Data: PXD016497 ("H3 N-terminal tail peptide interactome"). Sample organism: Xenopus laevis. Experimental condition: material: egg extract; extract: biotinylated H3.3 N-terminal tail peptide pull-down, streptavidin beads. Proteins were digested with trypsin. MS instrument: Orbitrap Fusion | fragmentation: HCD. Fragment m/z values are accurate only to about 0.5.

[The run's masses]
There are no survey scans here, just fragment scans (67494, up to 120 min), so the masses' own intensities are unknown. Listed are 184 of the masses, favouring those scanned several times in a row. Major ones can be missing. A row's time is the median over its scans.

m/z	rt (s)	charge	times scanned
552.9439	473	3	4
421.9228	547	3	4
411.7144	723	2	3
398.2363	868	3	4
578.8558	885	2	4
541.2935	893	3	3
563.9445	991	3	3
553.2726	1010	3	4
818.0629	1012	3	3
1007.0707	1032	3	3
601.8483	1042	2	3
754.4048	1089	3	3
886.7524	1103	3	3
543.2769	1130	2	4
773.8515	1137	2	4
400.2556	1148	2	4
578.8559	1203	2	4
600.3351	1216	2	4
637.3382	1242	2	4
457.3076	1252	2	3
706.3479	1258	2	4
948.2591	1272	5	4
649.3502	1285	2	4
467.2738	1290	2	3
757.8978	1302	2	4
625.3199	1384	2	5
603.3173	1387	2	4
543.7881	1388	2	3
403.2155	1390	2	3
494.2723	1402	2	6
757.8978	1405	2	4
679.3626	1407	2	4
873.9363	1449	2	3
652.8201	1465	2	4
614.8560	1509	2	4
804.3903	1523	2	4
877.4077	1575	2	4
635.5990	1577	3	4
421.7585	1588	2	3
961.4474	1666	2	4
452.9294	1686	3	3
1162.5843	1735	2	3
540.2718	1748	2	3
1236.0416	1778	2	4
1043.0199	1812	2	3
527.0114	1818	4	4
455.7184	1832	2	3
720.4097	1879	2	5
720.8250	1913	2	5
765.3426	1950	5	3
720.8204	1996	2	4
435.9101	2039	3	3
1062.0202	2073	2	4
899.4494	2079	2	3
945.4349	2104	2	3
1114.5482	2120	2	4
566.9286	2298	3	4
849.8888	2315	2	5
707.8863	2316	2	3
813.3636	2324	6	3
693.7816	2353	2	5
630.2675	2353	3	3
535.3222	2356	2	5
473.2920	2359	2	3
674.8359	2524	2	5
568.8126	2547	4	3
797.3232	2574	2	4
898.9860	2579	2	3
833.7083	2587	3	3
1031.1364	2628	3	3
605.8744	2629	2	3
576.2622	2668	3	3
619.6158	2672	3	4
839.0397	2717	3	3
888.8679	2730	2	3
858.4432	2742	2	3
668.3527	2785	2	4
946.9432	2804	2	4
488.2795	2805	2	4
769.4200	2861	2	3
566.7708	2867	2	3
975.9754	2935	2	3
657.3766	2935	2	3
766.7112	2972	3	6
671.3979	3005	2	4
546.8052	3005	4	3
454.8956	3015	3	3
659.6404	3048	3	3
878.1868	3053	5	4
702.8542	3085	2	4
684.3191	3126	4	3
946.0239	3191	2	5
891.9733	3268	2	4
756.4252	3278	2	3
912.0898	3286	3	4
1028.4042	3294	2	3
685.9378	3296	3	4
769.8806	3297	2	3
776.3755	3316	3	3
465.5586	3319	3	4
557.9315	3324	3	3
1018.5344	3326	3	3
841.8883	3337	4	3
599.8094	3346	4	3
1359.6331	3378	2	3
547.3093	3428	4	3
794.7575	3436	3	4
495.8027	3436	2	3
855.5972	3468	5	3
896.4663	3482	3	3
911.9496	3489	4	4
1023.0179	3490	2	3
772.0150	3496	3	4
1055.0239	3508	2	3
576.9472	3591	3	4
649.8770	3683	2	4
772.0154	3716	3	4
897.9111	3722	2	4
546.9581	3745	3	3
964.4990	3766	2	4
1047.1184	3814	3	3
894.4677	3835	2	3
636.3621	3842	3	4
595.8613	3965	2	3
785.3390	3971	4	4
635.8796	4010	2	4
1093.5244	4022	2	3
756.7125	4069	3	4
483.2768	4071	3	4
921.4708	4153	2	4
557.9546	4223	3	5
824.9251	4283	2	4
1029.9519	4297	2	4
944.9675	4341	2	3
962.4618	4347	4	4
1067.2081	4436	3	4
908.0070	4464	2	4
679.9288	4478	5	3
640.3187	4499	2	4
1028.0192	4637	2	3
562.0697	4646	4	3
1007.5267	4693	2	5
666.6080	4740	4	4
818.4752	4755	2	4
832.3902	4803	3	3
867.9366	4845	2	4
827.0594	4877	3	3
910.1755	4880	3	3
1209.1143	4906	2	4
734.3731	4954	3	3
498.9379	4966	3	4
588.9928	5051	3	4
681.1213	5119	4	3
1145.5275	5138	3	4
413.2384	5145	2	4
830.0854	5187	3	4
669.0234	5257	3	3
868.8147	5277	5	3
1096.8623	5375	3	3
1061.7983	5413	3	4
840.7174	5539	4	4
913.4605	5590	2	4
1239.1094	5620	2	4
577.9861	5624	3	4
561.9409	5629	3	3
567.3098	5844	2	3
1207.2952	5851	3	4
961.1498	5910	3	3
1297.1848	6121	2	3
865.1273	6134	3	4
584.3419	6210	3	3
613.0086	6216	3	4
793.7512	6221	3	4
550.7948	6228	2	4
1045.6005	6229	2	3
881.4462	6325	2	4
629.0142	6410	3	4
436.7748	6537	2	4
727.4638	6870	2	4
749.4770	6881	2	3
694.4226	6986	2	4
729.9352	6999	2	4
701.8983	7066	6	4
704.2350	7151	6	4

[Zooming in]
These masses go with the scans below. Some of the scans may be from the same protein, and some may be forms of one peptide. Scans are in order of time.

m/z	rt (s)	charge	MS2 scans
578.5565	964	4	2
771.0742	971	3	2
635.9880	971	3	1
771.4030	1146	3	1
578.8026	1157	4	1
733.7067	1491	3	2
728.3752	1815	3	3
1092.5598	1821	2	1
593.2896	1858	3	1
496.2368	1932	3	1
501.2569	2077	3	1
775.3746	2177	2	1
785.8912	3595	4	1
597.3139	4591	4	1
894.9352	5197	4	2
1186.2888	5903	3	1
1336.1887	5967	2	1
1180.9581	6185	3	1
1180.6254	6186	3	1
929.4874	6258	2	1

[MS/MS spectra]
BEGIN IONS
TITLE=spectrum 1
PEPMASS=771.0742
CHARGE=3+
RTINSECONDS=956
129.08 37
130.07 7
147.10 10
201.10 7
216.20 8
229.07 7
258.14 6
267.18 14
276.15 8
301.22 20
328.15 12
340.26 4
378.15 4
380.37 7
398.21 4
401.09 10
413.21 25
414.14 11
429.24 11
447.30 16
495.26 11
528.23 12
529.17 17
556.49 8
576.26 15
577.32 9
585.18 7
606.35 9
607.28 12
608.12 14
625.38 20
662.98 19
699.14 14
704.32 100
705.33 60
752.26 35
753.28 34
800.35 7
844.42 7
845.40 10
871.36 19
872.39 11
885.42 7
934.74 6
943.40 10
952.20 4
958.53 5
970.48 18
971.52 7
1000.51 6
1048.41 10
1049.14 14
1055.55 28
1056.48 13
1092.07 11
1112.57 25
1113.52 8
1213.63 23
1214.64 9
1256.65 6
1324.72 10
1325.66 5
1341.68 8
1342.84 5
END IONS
Peaks accounted for: 147.10 is y(1), 845.40 is y(7), 958.53 is y(8), 1055.55 is y(9), 528.23 is y(9)^2+, 1112.57 is y(10), 1213.63 is y(11), 607.28 is y(11)^2+, 1341.68 is y(12), 885.42 is y(16)^2+, 934.74 is y(17)^2+, 1000.51 is y(18)^2+, 1048.41 is y(19)^2+, 1092.07 is y(20)^2+, 216.20 is b(2), 800.35 is b(7), 871.36 is b(8), 970.48 is b(9), 1256.65 is b(12), 129.08 is y(1)-H2O, 258.14 is y(2)-NH3, 872.39 is b(8) M+1, 971.52 is b(9) M+1, 1056.48 is y(9) M+1, 1113.52 is y(10) M+1, 1214.64 is y(11) M+1, 1342.84 is y(12) M+1
Best candidate: KSPMVEQAVQTGPLENQAQKK (prob. 99%)

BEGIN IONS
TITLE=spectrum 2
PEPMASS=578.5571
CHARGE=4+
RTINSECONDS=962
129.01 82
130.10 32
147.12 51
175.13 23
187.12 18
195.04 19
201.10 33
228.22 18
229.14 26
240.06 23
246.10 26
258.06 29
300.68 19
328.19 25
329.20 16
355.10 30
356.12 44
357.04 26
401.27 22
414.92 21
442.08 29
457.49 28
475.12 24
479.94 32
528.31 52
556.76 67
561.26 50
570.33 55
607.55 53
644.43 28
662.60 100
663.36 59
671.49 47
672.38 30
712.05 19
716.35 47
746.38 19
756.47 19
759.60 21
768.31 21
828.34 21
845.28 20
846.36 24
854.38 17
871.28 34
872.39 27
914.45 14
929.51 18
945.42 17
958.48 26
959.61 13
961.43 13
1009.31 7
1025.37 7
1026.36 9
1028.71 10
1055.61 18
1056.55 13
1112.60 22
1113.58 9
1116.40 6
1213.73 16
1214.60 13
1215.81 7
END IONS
Same neutral mass as scan 1, at another charge and at about the same time. Recurring here: that scan's y(1), y(7), y(8), y(9), y(9)^2+, y(10), y(11) and y(11)^2+.
Peaks accounted for: 147.12 is y(1), 716.35 is y(6), 845.28 is y(7), 958.48 is y(8), 479.94 is y(8)^2+, 1055.61 is y(9), 528.31 is y(9)^2+, 1112.60 is y(10), 556.76 is y(10)^2+, 1213.73 is y(11), 607.55 is y(11)^2+, 671.49 is y(12)^2+, 756.47 is y(14)^2+, 871.28 is b(8), 129.01 is y(1)-H2O, 828.34 is y(7)-NH3, 712.05 is y(13)-H2O^2+, 854.38 is b(8)-NH3, 846.36 is b(16)-H2O^2+, 959.61 is y(8) M+1, 1056.55 is y(9) M+1, 1113.58 is y(10) M+1, 1214.60 is y(11) M+1
Best candidate: KSPMVEQAVQTGPLENQAQKK (prob. 99%)

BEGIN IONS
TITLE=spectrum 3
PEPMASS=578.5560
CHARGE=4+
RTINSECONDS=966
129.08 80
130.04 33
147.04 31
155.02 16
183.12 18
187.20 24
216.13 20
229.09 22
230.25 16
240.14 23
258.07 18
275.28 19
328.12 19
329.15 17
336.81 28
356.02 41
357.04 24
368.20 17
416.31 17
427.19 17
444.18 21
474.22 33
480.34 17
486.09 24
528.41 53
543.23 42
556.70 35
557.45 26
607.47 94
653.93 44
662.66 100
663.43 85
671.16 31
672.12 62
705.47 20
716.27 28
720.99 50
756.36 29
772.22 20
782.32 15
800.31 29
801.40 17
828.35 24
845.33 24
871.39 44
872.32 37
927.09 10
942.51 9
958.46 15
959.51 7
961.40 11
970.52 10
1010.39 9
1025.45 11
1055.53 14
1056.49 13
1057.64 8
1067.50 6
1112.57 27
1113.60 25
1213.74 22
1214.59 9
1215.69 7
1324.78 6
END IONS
The same precursor as scan 2 and at about the same time. Shared peaks include scan 2's y(8), y(9), y(9)^2+, y(10), y(10)^2+, y(11)^2+, y(12)^2+ and y(14)^2+.
Peaks accounted for: 147.04 is y(1), 275.28 is y(2), 474.22 is y(4), 716.27 is y(6), 845.33 is y(7), 958.46 is y(8), 1055.53 is y(9), 528.41 is y(9)^2+, 1112.57 is y(10), 556.70 is y(10)^2+, 607.47 is y(11)^2+, 671.16 is y(12)^2+, 720.99 is y(13)^2+, 756.36 is y(14)^2+, 216.13 is b(2), 444.18 is b(4), 543.23 is b(5), 672.12 is b(6), 336.81 is b(6)^2+, 800.31 is b(7), 871.39 is b(8), 970.52 is b(9), 129.08 is y(1)-H2O, 258.07 is y(2)-NH3, 828.35 is y(7)-NH3, 782.32 is b(7)-H2O, 427.19 is b(4)-NH3 or b(8)-H2O^2+, 1010.39 is b(19)-NH3^2+ or b(19)-H2O^2+, 801.40 is b(7) M+1, 959.51 is y(8) M+1
Best candidate: KSPMVEQAVQTGPLENQAQKK (prob. 99%)

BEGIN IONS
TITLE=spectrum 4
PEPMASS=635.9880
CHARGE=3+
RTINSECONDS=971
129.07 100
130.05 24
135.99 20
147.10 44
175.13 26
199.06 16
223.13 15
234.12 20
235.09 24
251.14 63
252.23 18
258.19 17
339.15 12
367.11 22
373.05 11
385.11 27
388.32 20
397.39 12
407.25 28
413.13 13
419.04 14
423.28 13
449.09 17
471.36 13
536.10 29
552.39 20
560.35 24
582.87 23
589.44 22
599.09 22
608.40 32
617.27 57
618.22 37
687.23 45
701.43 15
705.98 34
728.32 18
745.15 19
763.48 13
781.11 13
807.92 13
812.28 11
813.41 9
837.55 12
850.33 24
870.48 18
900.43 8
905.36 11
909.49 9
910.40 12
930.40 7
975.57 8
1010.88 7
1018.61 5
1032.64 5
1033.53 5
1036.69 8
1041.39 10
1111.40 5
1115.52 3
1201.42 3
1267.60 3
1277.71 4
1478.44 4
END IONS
Peaks accounted for: 147.10 is y(1), 388.32 is y(3), 687.23 is y(6), 850.33 is y(7), 367.11 is b(6)^2+, 870.48 is b(7), 407.25 is b(9)^3+, 129.07 is y(1)-H2O, 1201.42 is b(9)-H2O, 135.99 is Y immonium
Best candidate: KYKTPDHWYPSDLQK (prob. 99%)

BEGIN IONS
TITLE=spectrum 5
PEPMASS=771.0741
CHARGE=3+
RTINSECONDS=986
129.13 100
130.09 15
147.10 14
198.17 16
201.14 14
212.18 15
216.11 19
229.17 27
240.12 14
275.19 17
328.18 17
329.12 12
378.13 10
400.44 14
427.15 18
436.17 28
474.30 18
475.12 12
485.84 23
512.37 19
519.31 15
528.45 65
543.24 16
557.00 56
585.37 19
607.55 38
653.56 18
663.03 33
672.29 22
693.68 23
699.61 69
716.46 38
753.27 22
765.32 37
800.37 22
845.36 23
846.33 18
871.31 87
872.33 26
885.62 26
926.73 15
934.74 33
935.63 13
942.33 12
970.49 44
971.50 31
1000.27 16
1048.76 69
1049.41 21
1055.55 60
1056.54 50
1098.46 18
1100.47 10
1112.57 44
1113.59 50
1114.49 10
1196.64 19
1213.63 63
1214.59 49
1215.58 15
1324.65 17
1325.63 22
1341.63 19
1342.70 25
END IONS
The same precursor as scan 1. Recurring here: scan 1's y(9)^2+, y(10), y(11), y(11)^2+, y(12), y(17)^2+, y(18)^2+ and y(19)^2+.
Peaks accounted for: 147.10 is y(1), 275.19 is y(2), 474.30 is y(4), 716.46 is y(6), 845.36 is y(7), 1055.55 is y(9), 528.45 is y(9)^2+, 1112.57 is y(10), 557.00 is y(10)^2+, 1213.63 is y(11), 607.55 is y(11)^2+, 1341.63 is y(12), 934.74 is y(17)^2+, 1000.27 is y(18)^2+, 1048.76 is y(19)^2+, 699.61 is y(19)^3+, 216.11 is b(2), 543.24 is b(5), 672.29 is b(6), 800.37 is b(7), 871.31 is b(8), 436.17 is b(8)^2+, 970.49 is b(9), 485.84 is b(9)^2+, 1098.46 is b(10), 129.13 is y(1)-H2O, 585.37 is y(5)-NH3, 1196.64 is y(11)-NH3, 1324.65 is y(12)-NH3, 198.17 is b(2)-H2O, 427.15 is b(4)-NH3, 765.32 is p-H2O^3+, 872.33 is b(8) M+1, 971.50 is b(9) M+1, 1056.54 is y(9) M+1, 1214.59 is y(11) M+1
Best candidate: KSPMVEQAVQTGPLENQAQKK (prob. 99%)

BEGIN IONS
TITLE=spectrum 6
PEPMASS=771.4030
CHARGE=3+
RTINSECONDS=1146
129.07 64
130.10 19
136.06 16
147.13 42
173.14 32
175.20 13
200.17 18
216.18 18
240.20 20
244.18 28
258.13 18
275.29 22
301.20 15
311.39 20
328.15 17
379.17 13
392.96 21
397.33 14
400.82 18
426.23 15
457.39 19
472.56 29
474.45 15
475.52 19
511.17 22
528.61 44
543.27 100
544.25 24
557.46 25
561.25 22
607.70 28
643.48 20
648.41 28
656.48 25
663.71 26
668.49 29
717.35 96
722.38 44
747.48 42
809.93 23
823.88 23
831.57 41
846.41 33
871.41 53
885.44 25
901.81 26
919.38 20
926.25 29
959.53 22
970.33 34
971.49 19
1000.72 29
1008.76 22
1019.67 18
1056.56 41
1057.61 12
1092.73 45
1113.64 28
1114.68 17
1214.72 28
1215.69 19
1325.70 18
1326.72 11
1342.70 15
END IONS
Peaks accounted for: 147.13 is y(1), 275.29 is y(2), 717.35 is y(6), 846.41 is y(7), 959.53 is y(8), 1056.56 is y(9), 1113.64 is y(10), 557.46 is y(10)^2+, 1214.72 is y(11), 607.70 is y(11)^2+, 1342.70 is y(12), 885.44 is y(16)^2+, 1000.72 is y(18)^2+, 1092.73 is y(20)^2+, 216.18 is b(2), 543.27 is b(5), 400.82 is b(7)^2+, 871.41 is b(8), 919.38 is b(17)^2+, 1019.67 is b(19)^2+, 129.07 is y(1)-H2O, 258.13 is y(2)-NH3, 426.23 is b(4)-H2O, 668.49 is b(13)-H2O^2+, 1325.70 is y(12)-NH3 or a(13), 544.25 is b(5) M+1, 1057.61 is y(9) M+1, 1114.68 is y(10) M+1, 1215.69 is y(11) M+1
Best candidate: KSPMVEQAVQTGPLENQAQ(deam)KK (prob. 35%); alternatively KSPMVEQAVQTGPLEN(deam)QAQKK (prob. 35%); alternatively KSPMVEQAVQTGPLENQ(deam)AQKK (prob. 30%)
Positional isomers that this scan does not fully resolve.

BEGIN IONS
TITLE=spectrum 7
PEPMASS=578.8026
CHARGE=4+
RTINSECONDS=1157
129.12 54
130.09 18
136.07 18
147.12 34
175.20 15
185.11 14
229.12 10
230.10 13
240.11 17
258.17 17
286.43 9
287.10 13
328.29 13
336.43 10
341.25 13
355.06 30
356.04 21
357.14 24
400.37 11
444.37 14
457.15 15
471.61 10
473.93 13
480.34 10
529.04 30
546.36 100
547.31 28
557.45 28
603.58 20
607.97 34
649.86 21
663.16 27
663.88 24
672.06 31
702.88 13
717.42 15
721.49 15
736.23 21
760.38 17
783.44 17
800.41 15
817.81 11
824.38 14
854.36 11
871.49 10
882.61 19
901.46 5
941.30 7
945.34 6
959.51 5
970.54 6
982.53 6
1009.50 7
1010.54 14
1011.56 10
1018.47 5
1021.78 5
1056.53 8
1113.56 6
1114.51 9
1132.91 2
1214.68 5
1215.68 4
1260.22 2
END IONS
Against scan 1, this peptide measures about 0.98 Da heavier. Recurring here: scan 1's b(7), b(8), b(9) and y(1).
Peaks accounted for: 147.12 is y(1), 603.58 is y(5), 717.42 is y(6), 959.51 is y(8), 480.34 is y(8)^2+, 1056.53 is y(9), 529.04 is y(9)^2+, 1113.56 is y(10), 557.45 is y(10)^2+, 1214.68 is y(11), 607.97 is y(11)^2+, 672.06 is y(12)^2+, 721.49 is y(13)^2+, 444.37 is b(4), 800.41 is b(7), 871.49 is b(8), 970.54 is b(9), 129.12 is y(1)-H2O, 258.17 is y(2)-NH3, 783.44 is b(7)-NH3, 854.36 is b(8)-NH3, 1010.54 is b(19)-H2O^2+, 1215.68 is y(11) M+1
Best candidate: KSPMVEQAVQTGPLENQ(deam)AQKK (prob. 60%); alternatively KSPMVEQAVQTGPLEN(deam)QAQKK (prob. 30%); alternatively KSPMVEQAVQTGPLENQAQ(deam)KK (prob. 10%)
Positional isomers that this scan does not fully resolve.

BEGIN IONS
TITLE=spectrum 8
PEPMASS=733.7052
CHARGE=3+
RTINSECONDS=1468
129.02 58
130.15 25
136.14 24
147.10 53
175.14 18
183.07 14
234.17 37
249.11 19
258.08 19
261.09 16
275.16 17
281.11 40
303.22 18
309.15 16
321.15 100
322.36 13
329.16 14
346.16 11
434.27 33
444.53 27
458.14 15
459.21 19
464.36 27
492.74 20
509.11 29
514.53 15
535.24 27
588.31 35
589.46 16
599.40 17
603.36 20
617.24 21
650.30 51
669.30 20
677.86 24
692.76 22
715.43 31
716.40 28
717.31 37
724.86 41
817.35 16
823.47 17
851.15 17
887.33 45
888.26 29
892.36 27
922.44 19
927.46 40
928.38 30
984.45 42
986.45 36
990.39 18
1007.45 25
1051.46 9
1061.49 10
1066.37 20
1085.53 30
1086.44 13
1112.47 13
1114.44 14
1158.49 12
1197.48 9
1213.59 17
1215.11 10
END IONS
Peaks accounted for: 147.10 is y(1), 275.16 is y(2), 346.16 is y(3), 588.31 is y(5), 717.31 is y(6), 927.46 is y(8), 464.36 is y(8)^2+, 984.45 is y(9), 492.74 is y(9)^2+, 1085.53 is y(10), 1213.59 is y(11), 887.33 is b(8), 986.45 is b(9), 1114.44 is b(10), 129.02 is y(1)-H2O, 258.08 is y(2)-NH3, 329.16 is y(3)-NH3, 599.40 is b(11)-H2O^2+, 589.46 is y(5) M+1, 888.26 is b(8) M+1, 928.38 is y(8) M+1, 1086.44 is y(10) M+1
Best candidate: KSPM(ox)VEQAVQTGPLENQAQK (prob. 99%)

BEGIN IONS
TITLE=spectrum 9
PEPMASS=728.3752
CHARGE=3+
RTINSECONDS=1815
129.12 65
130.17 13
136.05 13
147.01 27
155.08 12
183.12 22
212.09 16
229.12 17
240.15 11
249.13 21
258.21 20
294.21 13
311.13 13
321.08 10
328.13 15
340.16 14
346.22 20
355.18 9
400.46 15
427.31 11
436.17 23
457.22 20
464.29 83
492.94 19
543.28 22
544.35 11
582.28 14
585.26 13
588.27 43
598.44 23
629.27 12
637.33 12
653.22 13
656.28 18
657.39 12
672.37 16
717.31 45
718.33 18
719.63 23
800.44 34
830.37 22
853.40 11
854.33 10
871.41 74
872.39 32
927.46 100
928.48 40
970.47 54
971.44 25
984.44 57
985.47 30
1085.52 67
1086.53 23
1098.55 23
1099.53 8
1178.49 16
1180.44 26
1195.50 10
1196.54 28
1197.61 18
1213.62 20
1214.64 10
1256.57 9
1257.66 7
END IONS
Against scan 8, this peptide measures about 15.99 Da lighter. The peaks in common include scan 8's y(5), y(6), y(8), y(8)^2+, y(9), y(9)^2+, y(10) and y(11). Moved by the same mass: that scan's b(8) to 871.41, b(9) to 970.47, b(10) to 1098.55.
Peaks accounted for: 147.01 is y(1), 346.22 is y(3), 588.27 is y(5), 717.31 is y(6), 830.37 is y(7), 927.46 is y(8), 464.29 is y(8)^2+, 984.44 is y(9), 492.94 is y(9)^2+, 1085.52 is y(10), 1213.62 is y(11), 672.37 is b(6), 800.44 is b(7), 871.41 is b(8), 436.17 is b(8)^2+, 970.47 is b(9), 1098.55 is b(10), 1256.57 is b(12), 629.27 is b(12)^2+, 129.12 is y(1)-H2O, 328.13 is y(3)-H2O, 457.22 is y(4)-NH3, 1196.54 is y(11)-NH3, 598.44 is y(11)-H2O^2+, 853.40 is b(8)-H2O, 543.28 is b(5) or y(10)^2+, 718.33 is y(6) M+1, 872.39 is b(8) M+1, 928.48 is y(8) M+1, 971.44 is b(9) M+1, 985.47 is y(9) M+1, 1086.53 is y(10) M+1, 1099.53 is b(10) M+1, 1197.61 is y(11)-NH3 M+1, 1214.64 is y(11) M+1, 1257.66 is b(12) M+1
Best candidate: KSPMVEQAVQTGPLENQAQK (prob. 99%)

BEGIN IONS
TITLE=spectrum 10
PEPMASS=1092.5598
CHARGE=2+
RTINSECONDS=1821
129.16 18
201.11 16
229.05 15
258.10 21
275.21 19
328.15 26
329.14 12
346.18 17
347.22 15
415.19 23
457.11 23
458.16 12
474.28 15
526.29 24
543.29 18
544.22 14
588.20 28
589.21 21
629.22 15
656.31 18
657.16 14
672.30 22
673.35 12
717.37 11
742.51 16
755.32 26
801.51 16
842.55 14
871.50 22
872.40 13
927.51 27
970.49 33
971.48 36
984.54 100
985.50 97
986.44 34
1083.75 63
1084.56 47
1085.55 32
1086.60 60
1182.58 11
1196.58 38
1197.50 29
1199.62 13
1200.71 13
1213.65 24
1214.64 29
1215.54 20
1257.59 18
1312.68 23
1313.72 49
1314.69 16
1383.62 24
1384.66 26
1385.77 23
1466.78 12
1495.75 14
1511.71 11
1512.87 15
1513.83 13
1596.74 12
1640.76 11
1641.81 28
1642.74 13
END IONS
Peaks accounted for: 275.21 is y(2), 346.18 is y(3), 474.28 is y(4), 588.20 is y(5), 717.37 is y(6), 927.51 is y(8), 984.54 is y(9), 1085.55 is y(10), 1213.65 is y(11), 1312.68 is y(12), 1383.62 is y(13), 1511.71 is y(14), 1640.76 is y(15), 543.29 is b(5), 672.30 is b(6), 871.50 is b(8), 970.49 is b(9), 1199.62 is b(11), 1466.78 is b(14), 258.10 is y(2)-NH3, 328.15 is y(3)-H2O, 1196.58 is y(11)-NH3, 526.29 is b(5)-NH3, 1182.58 is b(11)-NH3, 673.35 is b(6) M+1, 872.40 is b(8) M+1, 1197.50 is y(11)-NH3 M+1, 1384.66 is y(13) M+1
Best candidate: KSPMVEQAVQTGPLENQAQK at M+1 (prob. 80%); alternatively KSPMVEQ(deam)AVQTGPLENQAQK (prob. 15%)
The extra dalton could be deamidation or an isotope peak.

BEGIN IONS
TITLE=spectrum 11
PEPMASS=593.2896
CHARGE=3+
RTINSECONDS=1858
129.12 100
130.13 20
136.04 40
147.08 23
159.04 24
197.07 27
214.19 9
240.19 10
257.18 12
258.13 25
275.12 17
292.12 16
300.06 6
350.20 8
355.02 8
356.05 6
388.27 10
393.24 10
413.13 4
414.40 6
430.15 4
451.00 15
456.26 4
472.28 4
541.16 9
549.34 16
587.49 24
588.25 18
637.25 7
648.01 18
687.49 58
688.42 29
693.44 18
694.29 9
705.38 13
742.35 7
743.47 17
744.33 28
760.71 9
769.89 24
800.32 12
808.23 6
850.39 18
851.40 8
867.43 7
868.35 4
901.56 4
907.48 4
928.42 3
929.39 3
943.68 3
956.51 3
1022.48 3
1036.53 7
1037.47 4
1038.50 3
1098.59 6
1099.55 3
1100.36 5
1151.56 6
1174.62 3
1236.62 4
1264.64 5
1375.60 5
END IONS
Compared with scan 4, the neutral mass is about 128.10 Da lighter. The peaks in common include that scan's y(1), y(3) and y(7). Moved by the same mass: that scan's b(7) to 742.35 (b(6) here).
Peaks accounted for: 147.08 is y(1), 275.12 is y(2), 388.27 is y(3), 850.39 is y(7), 1036.53 is y(8), 693.44 is y(11)^2+, 744.33 is y(12)^2+, 292.12 is b(2), 393.24 is b(3), 197.07 is b(3)^2+, 742.35 is b(6), 928.42 is b(7), 129.12 is y(1)-H2O, 257.18 is y(2)-H2O, 258.13 is y(2)-NH3, 472.28 is b(4)-H2O, 743.47 is b(12)-H2O^2+, 687.49 is y(6) or b(11)-NH3^2+, 136.04 is Y immonium, 159.04 is W immonium, 851.40 is y(7) M+1, 1037.47 is y(8) M+1
Best candidate: YKTPDHWYPSDLQK (prob. 99%)

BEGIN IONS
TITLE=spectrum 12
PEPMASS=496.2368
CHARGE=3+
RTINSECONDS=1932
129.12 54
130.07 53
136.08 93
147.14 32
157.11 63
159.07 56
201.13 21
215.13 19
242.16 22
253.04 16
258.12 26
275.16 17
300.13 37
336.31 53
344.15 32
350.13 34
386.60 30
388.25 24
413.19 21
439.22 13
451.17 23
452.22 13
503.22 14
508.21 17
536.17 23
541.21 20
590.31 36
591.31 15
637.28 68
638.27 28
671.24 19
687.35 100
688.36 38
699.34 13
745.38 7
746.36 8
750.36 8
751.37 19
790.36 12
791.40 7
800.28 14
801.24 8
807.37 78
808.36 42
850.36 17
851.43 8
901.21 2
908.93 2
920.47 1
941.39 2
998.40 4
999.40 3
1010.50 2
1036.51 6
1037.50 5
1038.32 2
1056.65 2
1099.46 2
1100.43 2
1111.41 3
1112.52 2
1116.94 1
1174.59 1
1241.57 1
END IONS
Relative to scan 11, the neutral mass is about 291.16 Da lighter. The peaks in common include that scan's y(1), y(2), y(3), y(7) and y(8). Moved by the same mass: scan 11's b(6) to 451.17 (b(4) here), b(7) to 637.28 (b(5) here).
Peaks accounted for: 147.14 is y(1), 275.16 is y(2), 388.25 is y(3), 503.22 is y(4), 590.31 is y(5), 687.35 is y(6), 344.15 is y(6)^2+, 850.36 is y(7), 1036.51 is y(8), 451.17 is b(4), 637.28 is b(5), 800.28 is b(6), 1099.46 is b(9), 671.24 is b(11)^2+, 129.12 is y(1)-H2O, 258.12 is y(2)-NH3, 541.21 is b(9)-H2O^2+, 136.08 is Y immonium, 159.07 is W immonium, 591.31 is y(5) M+1, 638.27 is b(5) M+1, 688.36 is y(6) M+1, 801.24 is b(6) M+1, 851.43 is y(7) M+1, 1037.50 is y(8) M+1
Best candidate: TPDHWYPSDLQK (prob. 99%)

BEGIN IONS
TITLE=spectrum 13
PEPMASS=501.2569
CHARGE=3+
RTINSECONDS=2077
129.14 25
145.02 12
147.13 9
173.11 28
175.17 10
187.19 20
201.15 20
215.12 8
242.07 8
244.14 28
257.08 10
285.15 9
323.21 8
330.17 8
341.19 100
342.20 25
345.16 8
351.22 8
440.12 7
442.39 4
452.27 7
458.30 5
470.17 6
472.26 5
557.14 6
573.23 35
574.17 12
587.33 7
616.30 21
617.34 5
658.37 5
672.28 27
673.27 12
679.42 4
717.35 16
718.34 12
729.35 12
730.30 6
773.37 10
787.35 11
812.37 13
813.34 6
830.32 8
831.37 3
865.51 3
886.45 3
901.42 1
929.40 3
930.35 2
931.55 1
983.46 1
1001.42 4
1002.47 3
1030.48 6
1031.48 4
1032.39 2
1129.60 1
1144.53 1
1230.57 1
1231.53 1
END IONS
Peaks accounted for: 147.13 is y(1), 244.14 is y(2), 341.19 is y(3), 470.17 is y(4), 573.23 is y(5), 672.28 is y(6), 773.37 is y(7), 886.45 is y(8), 1001.42 is y(9), 1129.60 is y(10), 679.42 is y(12)^2+, 145.02 is b(2), 187.19 is b(4)^2+, 616.30 is b(6), 729.35 is b(7), 830.32 is b(8), 929.40 is b(9), 129.14 is y(1)-H2O, 323.21 is y(3)-H2O, 452.27 is y(4)-H2O, 242.07 is b(3)-H2O, 812.37 is b(8)-H2O, 345.16 is a(4), 574.17 is y(5) M+1, 617.34 is b(6) M+1, 673.27 is y(6) M+1, 730.30 is b(7) M+1, 831.37 is b(8) M+1, 930.35 is b(9) M+1, 1002.47 is y(9) M+1
Best candidate: GSDIKDITVCEPPK (prob. 70%); alternatively GSDIKDLTVCEPPK (prob. 25%)
These differ only by I and L, which have the same mass.

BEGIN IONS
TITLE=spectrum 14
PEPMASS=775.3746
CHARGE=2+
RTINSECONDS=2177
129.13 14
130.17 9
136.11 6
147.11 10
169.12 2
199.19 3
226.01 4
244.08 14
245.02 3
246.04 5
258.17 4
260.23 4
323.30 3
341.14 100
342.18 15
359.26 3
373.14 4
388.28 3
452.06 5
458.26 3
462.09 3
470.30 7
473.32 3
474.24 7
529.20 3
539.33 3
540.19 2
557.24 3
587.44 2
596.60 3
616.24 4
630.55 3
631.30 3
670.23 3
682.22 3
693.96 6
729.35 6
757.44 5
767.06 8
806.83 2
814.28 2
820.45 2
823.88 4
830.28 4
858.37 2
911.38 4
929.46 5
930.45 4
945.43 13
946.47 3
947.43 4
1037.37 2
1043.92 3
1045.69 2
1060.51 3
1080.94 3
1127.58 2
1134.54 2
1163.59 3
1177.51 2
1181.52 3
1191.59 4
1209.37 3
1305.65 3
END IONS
Peaks accounted for: 147.11 is y(1), 244.08 is y(2), 341.14 is y(3), 470.30 is y(4), 1177.51 is y(10), 373.14 is b(4), 616.24 is b(6), 729.35 is b(7), 830.28 is b(8), 929.46 is b(9), 1209.37 is b(11), 129.13 is y(1)-H2O, 911.38 is b(9)-H2O, 473.32 is a(5), 1181.52 is a(11), 767.06 is p-NH3^2+, 930.45 is b(9) M+1
Best candidate: GSDIKDITVC(triox)EPPK (prob. 90%)

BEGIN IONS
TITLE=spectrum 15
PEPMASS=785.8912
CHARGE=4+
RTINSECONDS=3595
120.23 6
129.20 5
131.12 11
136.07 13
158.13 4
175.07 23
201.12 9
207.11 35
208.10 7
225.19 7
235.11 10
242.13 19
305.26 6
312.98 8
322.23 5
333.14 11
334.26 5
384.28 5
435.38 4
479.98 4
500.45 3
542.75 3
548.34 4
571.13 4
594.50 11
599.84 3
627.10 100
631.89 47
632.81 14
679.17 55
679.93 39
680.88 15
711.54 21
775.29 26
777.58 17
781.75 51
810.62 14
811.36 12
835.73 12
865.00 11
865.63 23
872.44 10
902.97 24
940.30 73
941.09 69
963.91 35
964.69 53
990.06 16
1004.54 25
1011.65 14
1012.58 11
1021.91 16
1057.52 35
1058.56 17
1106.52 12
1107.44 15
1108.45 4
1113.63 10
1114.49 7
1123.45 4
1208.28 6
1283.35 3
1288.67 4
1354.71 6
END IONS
Peaks accounted for: 175.07 is y(1), 322.23 is y(2), 435.38 is y(3), 548.34 is y(4), 711.54 is y(5), 571.13 is y(13)^3+, 940.30 is y(15)^2+, 627.10 is y(15)^3+, 679.17 is y(16)^3+, 835.73 is y(20)^3+, 235.11 is b(2), 1106.52 is b(10), 631.89 is b(11)^2+, 594.50 is b(16)^3+, 902.97 is b(23)^3+, 158.13 is y(1)-NH3, 305.26 is y(2)-NH3, 775.29 is b(7)-H2O, 872.44 is b(8)-H2O, 207.11 is a(2), 781.75 is p-H2O^4+, 120.23 is F immonium, 136.07 is Y immonium
Best candidate: SFGTEDRPTDRPAPPREEVYEYIIFR (prob. 99%)

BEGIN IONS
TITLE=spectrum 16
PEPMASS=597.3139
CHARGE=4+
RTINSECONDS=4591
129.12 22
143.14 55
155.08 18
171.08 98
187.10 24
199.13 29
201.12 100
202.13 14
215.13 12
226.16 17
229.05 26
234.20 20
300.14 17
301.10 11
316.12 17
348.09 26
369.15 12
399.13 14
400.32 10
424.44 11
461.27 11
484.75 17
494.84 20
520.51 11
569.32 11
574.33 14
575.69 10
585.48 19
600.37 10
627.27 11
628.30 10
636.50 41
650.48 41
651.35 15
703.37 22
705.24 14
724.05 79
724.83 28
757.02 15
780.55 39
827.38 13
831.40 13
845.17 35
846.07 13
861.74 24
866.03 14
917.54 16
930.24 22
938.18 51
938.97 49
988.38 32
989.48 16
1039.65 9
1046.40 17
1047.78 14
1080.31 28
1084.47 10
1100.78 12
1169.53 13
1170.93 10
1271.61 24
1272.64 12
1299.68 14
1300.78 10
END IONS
Peaks accounted for: 234.20 is y(2), 348.09 is y(3), 461.27 is y(4), 574.33 is y(5), 703.37 is y(6), 831.40 is y(7), 484.75 is y(8)^2+, 1039.65 is y(9), 1299.68 is y(11), 650.48 is y(11)^2+, 724.05 is y(12)^2+, 780.55 is y(13)^2+, 845.17 is y(14)^2+, 938.18 is y(16)^2+, 199.13 is b(2), 399.13 is b(4), 569.32 is b(6), 827.38 is b(8), 129.12 is y(1)-H2O, 171.08 is a(2), 300.14 is a(3), 1300.78 is y(11) M+1
Best candidate: VVEALGEELFMEAHKEILNSK (prob. 99%)

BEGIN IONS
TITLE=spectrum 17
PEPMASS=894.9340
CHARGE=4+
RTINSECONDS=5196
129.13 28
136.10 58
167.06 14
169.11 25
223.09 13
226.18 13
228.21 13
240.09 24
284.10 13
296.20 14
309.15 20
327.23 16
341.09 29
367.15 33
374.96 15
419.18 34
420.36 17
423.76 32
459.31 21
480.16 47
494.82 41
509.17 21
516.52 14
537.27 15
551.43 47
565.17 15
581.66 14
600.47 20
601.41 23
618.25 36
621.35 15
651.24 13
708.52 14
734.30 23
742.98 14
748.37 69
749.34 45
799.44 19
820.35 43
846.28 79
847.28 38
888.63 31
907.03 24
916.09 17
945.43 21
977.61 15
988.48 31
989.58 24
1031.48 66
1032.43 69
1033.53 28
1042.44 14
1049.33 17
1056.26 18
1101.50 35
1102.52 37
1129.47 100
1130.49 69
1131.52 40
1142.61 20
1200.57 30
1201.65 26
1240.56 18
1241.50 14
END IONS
Peaks accounted for: 419.18 is y(3), 846.28 is y(6), 423.76 is y(6)^2+, 945.43 is y(7), 1032.43 is y(8), 1129.47 is y(9), 565.17 is y(9)^2+, 296.20 is b(3), 367.15 is b(4), 480.16 is b(5), 820.35 is b(8), 459.31 is b(9)^2+, 988.48 is b(10), 494.82 is b(10)^2+, 1101.50 is b(11), 551.43 is b(11)^2+, 1200.57 is b(12), 708.52 is b(14)^2+, 916.09 is b(19)^2+, 651.24 is y(5)-H3PO4, 748.37 is y(6)-H3PO4, 1031.48 is y(9)-H3PO4, 1240.56 is y(10)-NH3, 907.03 is b(19)-H2O^2+, 136.10 is Y immonium, 847.28 is y(6) M+1, 989.58 is b(10) M+1, 1033.53 is y(8) M+1, 1130.49 is y(9) M+1, 1201.65 is b(12) M+1, 1241.50 is y(10)-NH3 M+1
Best candidate: ASHALPQDPAIVQSSLGSAPAASYQPSVPYS(ph)PFR (prob. 90%)

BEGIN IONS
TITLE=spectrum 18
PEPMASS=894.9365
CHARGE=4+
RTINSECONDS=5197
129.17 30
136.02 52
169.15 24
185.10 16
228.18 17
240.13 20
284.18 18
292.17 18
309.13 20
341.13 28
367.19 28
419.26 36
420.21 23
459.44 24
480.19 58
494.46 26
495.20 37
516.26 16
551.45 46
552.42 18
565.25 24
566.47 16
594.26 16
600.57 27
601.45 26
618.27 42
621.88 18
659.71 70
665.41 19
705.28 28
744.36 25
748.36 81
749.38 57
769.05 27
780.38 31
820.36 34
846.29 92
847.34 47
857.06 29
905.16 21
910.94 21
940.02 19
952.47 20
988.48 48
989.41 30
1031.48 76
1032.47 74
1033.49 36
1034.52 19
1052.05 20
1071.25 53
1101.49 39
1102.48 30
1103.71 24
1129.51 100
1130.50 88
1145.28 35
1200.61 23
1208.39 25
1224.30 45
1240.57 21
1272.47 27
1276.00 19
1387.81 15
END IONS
Same precursor as scan 17 and at about the same time. Shared peaks include scan 17's b(11), b(11)^2+, b(12), y(3), y(6), y(8), y(9) and y(9)^2+.
Peaks accounted for: 419.26 is y(3), 846.29 is y(6), 1032.47 is y(8), 1129.51 is y(9), 565.25 is y(9)^2+, 367.19 is b(4), 480.19 is b(5), 705.28 is b(7), 820.36 is b(8), 459.44 is b(9)^2+, 988.48 is b(10), 495.20 is b(10)^2+, 1101.49 is b(11), 551.45 is b(11)^2+, 1200.61 is b(12), 748.36 is y(6)-H3PO4, 1031.48 is y(9)-H3PO4, 516.26 is y(9)-H3PO4^2+, 1240.57 is y(10)-NH3, 1387.81 is y(27)-H3PO4^2+ or a(14), 136.02 is Y immonium, 847.34 is y(6) M+1, 989.41 is b(10) M+1, 1033.49 is y(8) M+1, 1102.48 is b(11) M+1, 1130.50 is y(9) M+1
Best candidate: ASHALPQDPAIVQSSLGSAPAASYQPSVPYS(ph)PFR (prob. 90%)

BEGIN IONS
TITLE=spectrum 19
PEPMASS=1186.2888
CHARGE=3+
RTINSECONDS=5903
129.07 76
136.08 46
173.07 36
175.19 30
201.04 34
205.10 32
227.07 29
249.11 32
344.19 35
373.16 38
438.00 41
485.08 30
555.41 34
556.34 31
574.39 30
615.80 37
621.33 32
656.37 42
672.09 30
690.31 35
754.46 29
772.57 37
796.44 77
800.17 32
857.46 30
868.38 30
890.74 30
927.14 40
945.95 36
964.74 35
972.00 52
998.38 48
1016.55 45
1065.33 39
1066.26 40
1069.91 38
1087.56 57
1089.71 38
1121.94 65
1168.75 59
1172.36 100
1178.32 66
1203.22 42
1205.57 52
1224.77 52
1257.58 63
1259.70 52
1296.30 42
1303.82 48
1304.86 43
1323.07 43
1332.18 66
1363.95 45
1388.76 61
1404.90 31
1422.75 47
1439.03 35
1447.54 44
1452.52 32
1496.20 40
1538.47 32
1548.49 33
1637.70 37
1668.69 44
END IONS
Peaks accounted for: 796.44 is y(7), 1016.55 is y(9), 1087.56 is y(10), 1257.58 is y(12), 945.95 is y(18)^2+, 1296.30 is y(25)^2+, 1332.18 is y(26)^2+, 1388.76 is y(27)^2+, 1452.52 is y(28)^2+, 1496.20 is y(29)^2+, 205.10 is b(2), 129.07 is y(1)-H2O, 136.08 is Y immonium
Best candidate: GM(ox)PTYSQLAATSLLSQQYAASLGLAGYPSIPVRK at M+1 (prob. 80%); alternatively GM(ox)PTYSQLAATSLLSQ(deam)QYAASLGLAGYPSIPVRK (prob. 5%)
The extra dalton could be deamidation or an isotope peak.

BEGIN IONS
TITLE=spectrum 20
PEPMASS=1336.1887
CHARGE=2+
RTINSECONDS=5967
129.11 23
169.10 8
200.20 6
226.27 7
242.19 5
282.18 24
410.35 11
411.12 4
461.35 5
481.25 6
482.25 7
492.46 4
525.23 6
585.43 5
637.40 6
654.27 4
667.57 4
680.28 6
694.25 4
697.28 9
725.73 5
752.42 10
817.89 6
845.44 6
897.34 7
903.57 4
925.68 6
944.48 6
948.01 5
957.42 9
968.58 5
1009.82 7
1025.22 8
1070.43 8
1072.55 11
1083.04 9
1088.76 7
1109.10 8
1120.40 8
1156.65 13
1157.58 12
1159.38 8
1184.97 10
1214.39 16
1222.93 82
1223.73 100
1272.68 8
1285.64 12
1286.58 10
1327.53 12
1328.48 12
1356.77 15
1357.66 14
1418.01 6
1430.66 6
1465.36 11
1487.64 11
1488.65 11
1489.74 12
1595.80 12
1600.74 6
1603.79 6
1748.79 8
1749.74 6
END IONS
Peaks accounted for: 897.34 is y(7), 968.58 is y(8), 1156.65 is y(10), 1285.64 is y(11), 1356.77 is y(12), 1487.64 is y(13), 1600.74 is y(14), 1222.93 is y(22)^2+, 637.40 is b(6), 752.42 is b(7), 1184.97 is b(11), 492.46 is b(5)-NH3, 200.20 is a(2), 481.25 is a(5), 1327.53 is p-H2O^2+, 1157.58 is y(10) M+1, 1286.58 is y(11) M+1, 1357.66 is y(12) M+1, 1488.65 is y(13) M+1
Best candidate: KVPALKDGDFLMAESTAMLLYMAR (prob. 90%)

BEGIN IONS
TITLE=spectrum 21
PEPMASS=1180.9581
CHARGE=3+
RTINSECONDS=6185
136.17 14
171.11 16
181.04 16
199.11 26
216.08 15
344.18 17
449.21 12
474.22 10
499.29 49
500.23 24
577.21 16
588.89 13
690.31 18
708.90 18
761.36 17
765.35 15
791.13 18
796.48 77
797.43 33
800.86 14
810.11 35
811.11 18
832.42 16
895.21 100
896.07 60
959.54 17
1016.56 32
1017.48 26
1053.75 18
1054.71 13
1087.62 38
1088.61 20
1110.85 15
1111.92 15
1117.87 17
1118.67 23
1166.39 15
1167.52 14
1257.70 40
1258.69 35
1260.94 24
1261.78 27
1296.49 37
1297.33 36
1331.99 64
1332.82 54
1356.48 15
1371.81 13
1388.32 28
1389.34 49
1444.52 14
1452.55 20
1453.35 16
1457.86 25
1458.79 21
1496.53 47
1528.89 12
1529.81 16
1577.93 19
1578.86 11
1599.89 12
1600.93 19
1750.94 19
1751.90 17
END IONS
Peaks accounted for: 499.29 is y(4), 796.48 is y(7), 959.54 is y(8), 1016.56 is y(9), 1087.62 is y(10), 1257.70 is y(12), 1457.86 is y(14), 1528.89 is y(15), 1599.89 is y(16), 1053.75 is y(20)^2+, 1260.94 is y(24)^2+, 1296.49 is y(25)^2+, 1331.99 is y(26)^2+, 1388.32 is y(27)^2+, 1452.55 is y(28)^2+, 1117.87 is y(32)^3+, 765.35 is b(7), 761.36 is b(15)^2+, 171.11 is b(2)-H2O, 136.17 is Y immonium, 797.43 is y(7) M+1, 1017.48 is y(9) M+1, 1088.61 is y(10) M+1, 1258.69 is y(12) M+1, 1458.79 is y(14) M+1
Best candidate: GMPTYSQLAATSLLSQQYAASLGLAGYPSIPVRK at M+1 (prob. 85%)

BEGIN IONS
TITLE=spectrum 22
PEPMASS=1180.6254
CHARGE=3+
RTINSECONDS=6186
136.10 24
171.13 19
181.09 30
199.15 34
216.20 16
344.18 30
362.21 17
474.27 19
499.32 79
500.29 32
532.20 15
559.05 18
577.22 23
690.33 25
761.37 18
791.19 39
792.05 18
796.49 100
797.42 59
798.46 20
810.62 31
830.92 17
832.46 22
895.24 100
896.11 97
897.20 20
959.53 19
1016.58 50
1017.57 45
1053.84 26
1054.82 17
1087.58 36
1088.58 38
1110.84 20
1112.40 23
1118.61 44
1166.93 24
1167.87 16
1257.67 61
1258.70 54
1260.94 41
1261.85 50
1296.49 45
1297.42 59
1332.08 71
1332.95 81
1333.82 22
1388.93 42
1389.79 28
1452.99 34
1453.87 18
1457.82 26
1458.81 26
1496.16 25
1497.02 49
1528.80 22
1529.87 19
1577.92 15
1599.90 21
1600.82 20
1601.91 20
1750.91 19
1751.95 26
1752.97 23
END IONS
Peaks accounted for: 499.32 is y(4), 796.49 is y(7), 959.53 is y(8), 1016.58 is y(9), 1087.58 is y(10), 1257.67 is y(12), 1457.82 is y(14), 1528.80 is y(15), 1599.90 is y(16), 1053.84 is y(20)^2+, 1166.93 is y(22)^2+, 1260.94 is y(24)^2+, 1296.49 is y(25)^2+, 1332.08 is y(26)^2+, 1496.16 is y(29)^2+, 761.37 is b(15)^2+, 171.13 is b(2)-H2O, 532.20 is b(5)-H2O, 136.10 is Y immonium, 500.29 is y(4) M+1, 797.42 is y(7) M+1, 1258.70 is y(12) M+1, 1458.81 is y(14) M+1, 1529.87 is y(15) M+1, 1600.82 is y(16) M+1
Best candidate: GMPTYSQLAATSLLSQQYAASLGLAGYPSIPVRK (prob. 90%)

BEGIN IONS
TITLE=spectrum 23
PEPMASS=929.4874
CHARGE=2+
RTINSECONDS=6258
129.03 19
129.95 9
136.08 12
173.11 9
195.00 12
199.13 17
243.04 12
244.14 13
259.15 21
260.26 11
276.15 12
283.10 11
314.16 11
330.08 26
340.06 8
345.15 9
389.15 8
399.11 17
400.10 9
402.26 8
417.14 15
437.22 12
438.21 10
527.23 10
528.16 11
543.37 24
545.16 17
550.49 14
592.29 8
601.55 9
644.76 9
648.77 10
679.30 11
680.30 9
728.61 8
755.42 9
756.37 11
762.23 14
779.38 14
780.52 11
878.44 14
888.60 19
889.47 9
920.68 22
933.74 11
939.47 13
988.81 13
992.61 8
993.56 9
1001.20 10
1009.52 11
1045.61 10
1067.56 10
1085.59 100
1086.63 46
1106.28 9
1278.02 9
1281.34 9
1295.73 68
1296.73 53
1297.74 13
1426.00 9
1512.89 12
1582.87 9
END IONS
Peaks accounted for: 762.23 is y(6), 1085.59 is y(9), 543.37 is y(9)^2+, 1295.73 is y(11), 1582.87 is y(14), 276.15 is b(2), 129.03 is y(1)-H2O, 389.15 is y(3)-H2O, 1067.56 is y(9)-H2O, 259.15 is b(2)-NH3, 330.08 is b(3)-NH3, 417.14 is b(4)-NH3, 545.16 is b(5)-H2O, 755.42 is b(7)-H2O, 756.37 is b(7)-NH3 or y(13)^2+, 920.68 is p-H2O^2+, 1086.63 is y(9) M+1, 1296.73 is y(11) M+1
Best candidate: QM(ox)ASEPLPPELLEFLK (prob. 90%)

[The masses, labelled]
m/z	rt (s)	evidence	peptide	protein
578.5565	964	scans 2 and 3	KSPMVEQAVQTGPLENQAQKK	lsm14b-a (or a close relative)
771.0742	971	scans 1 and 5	KSPMVEQAVQTGPLENQAQKK	lsm14b-a (or a close relative)
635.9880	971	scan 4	KYKTPDHWYPSDLQK	gstt1.L
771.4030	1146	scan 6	KSPMVEQAVQTGPLENQAQ(deam)KK (site uncertain)	lsm14b-a (or a close relative)
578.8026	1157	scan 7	KSPMVEQAVQTGPLENQ(deam)AQKK (site uncertain)	lsm14b-a (or a close relative)
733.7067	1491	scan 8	KSPM(ox)VEQAVQTGPLENQAQK	lsm14b-a (or a close relative)
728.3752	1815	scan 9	KSPMVEQAVQTGPLENQAQK	lsm14b-a (or a close relative)
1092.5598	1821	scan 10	KSPMVEQAVQTGPLENQAQK at M+1 (uncertain)	lsm14b-a (or a close relative)
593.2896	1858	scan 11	YKTPDHWYPSDLQK	gstt1.L
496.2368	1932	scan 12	TPDHWYPSDLQK	gstt1.L
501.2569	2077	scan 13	GSDIKDITVCEPPK (I or L uncertain)	lsm14b-a (or a close relative)
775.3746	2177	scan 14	GSDIKDITVC(triox)EPPK	lsm14b-a (or a close relative)
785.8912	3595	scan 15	SFGTEDRPTDRPAPPREEVYEYIIFR	lsm14b-a (or a close relative)
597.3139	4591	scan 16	VVEALGEELFMEAHKEILNSK	gstt1.L
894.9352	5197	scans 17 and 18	ASHALPQDPAIVQSSLGSAPAASYQPSVPYS(ph)PFR	lsm14b-a
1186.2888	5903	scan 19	GM(ox)PTYSQLAATSLLSQQYAASLGLAGYPSIPVRK at M+1 (uncertain)	a variant or close relative of lsm14b-a
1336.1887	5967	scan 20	KVPALKDGDFLMAESTAMLLYMAR	gstt1.L
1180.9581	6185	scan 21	GMPTYSQLAATSLLSQQYAASLGLAGYPSIPVRK at M+1	a variant or close relative of lsm14b-a
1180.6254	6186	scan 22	GMPTYSQLAATSLLSQQYAASLGLAGYPSIPVRK	a variant or close relative of lsm14b-a
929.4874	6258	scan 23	QM(ox)ASEPLPPELLEFLK	gstt1.L

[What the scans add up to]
- Scans 1, 2, 3, 5, 6, 7, 8, 9, 10, 13, 14, 15, 17, 18, 19, 21 and 22: 6 peptides of Protein LSM14 homolog B-A (lsm14b-a, Q68FI1) or of its close relatives.
- Scans 4, 11, 12, 16, 20 and 23: 6 peptides of glutathione transferase (gstt1.L, Q6INS0). These scans cover residues 54-92 and 199-235 of its 242 residues.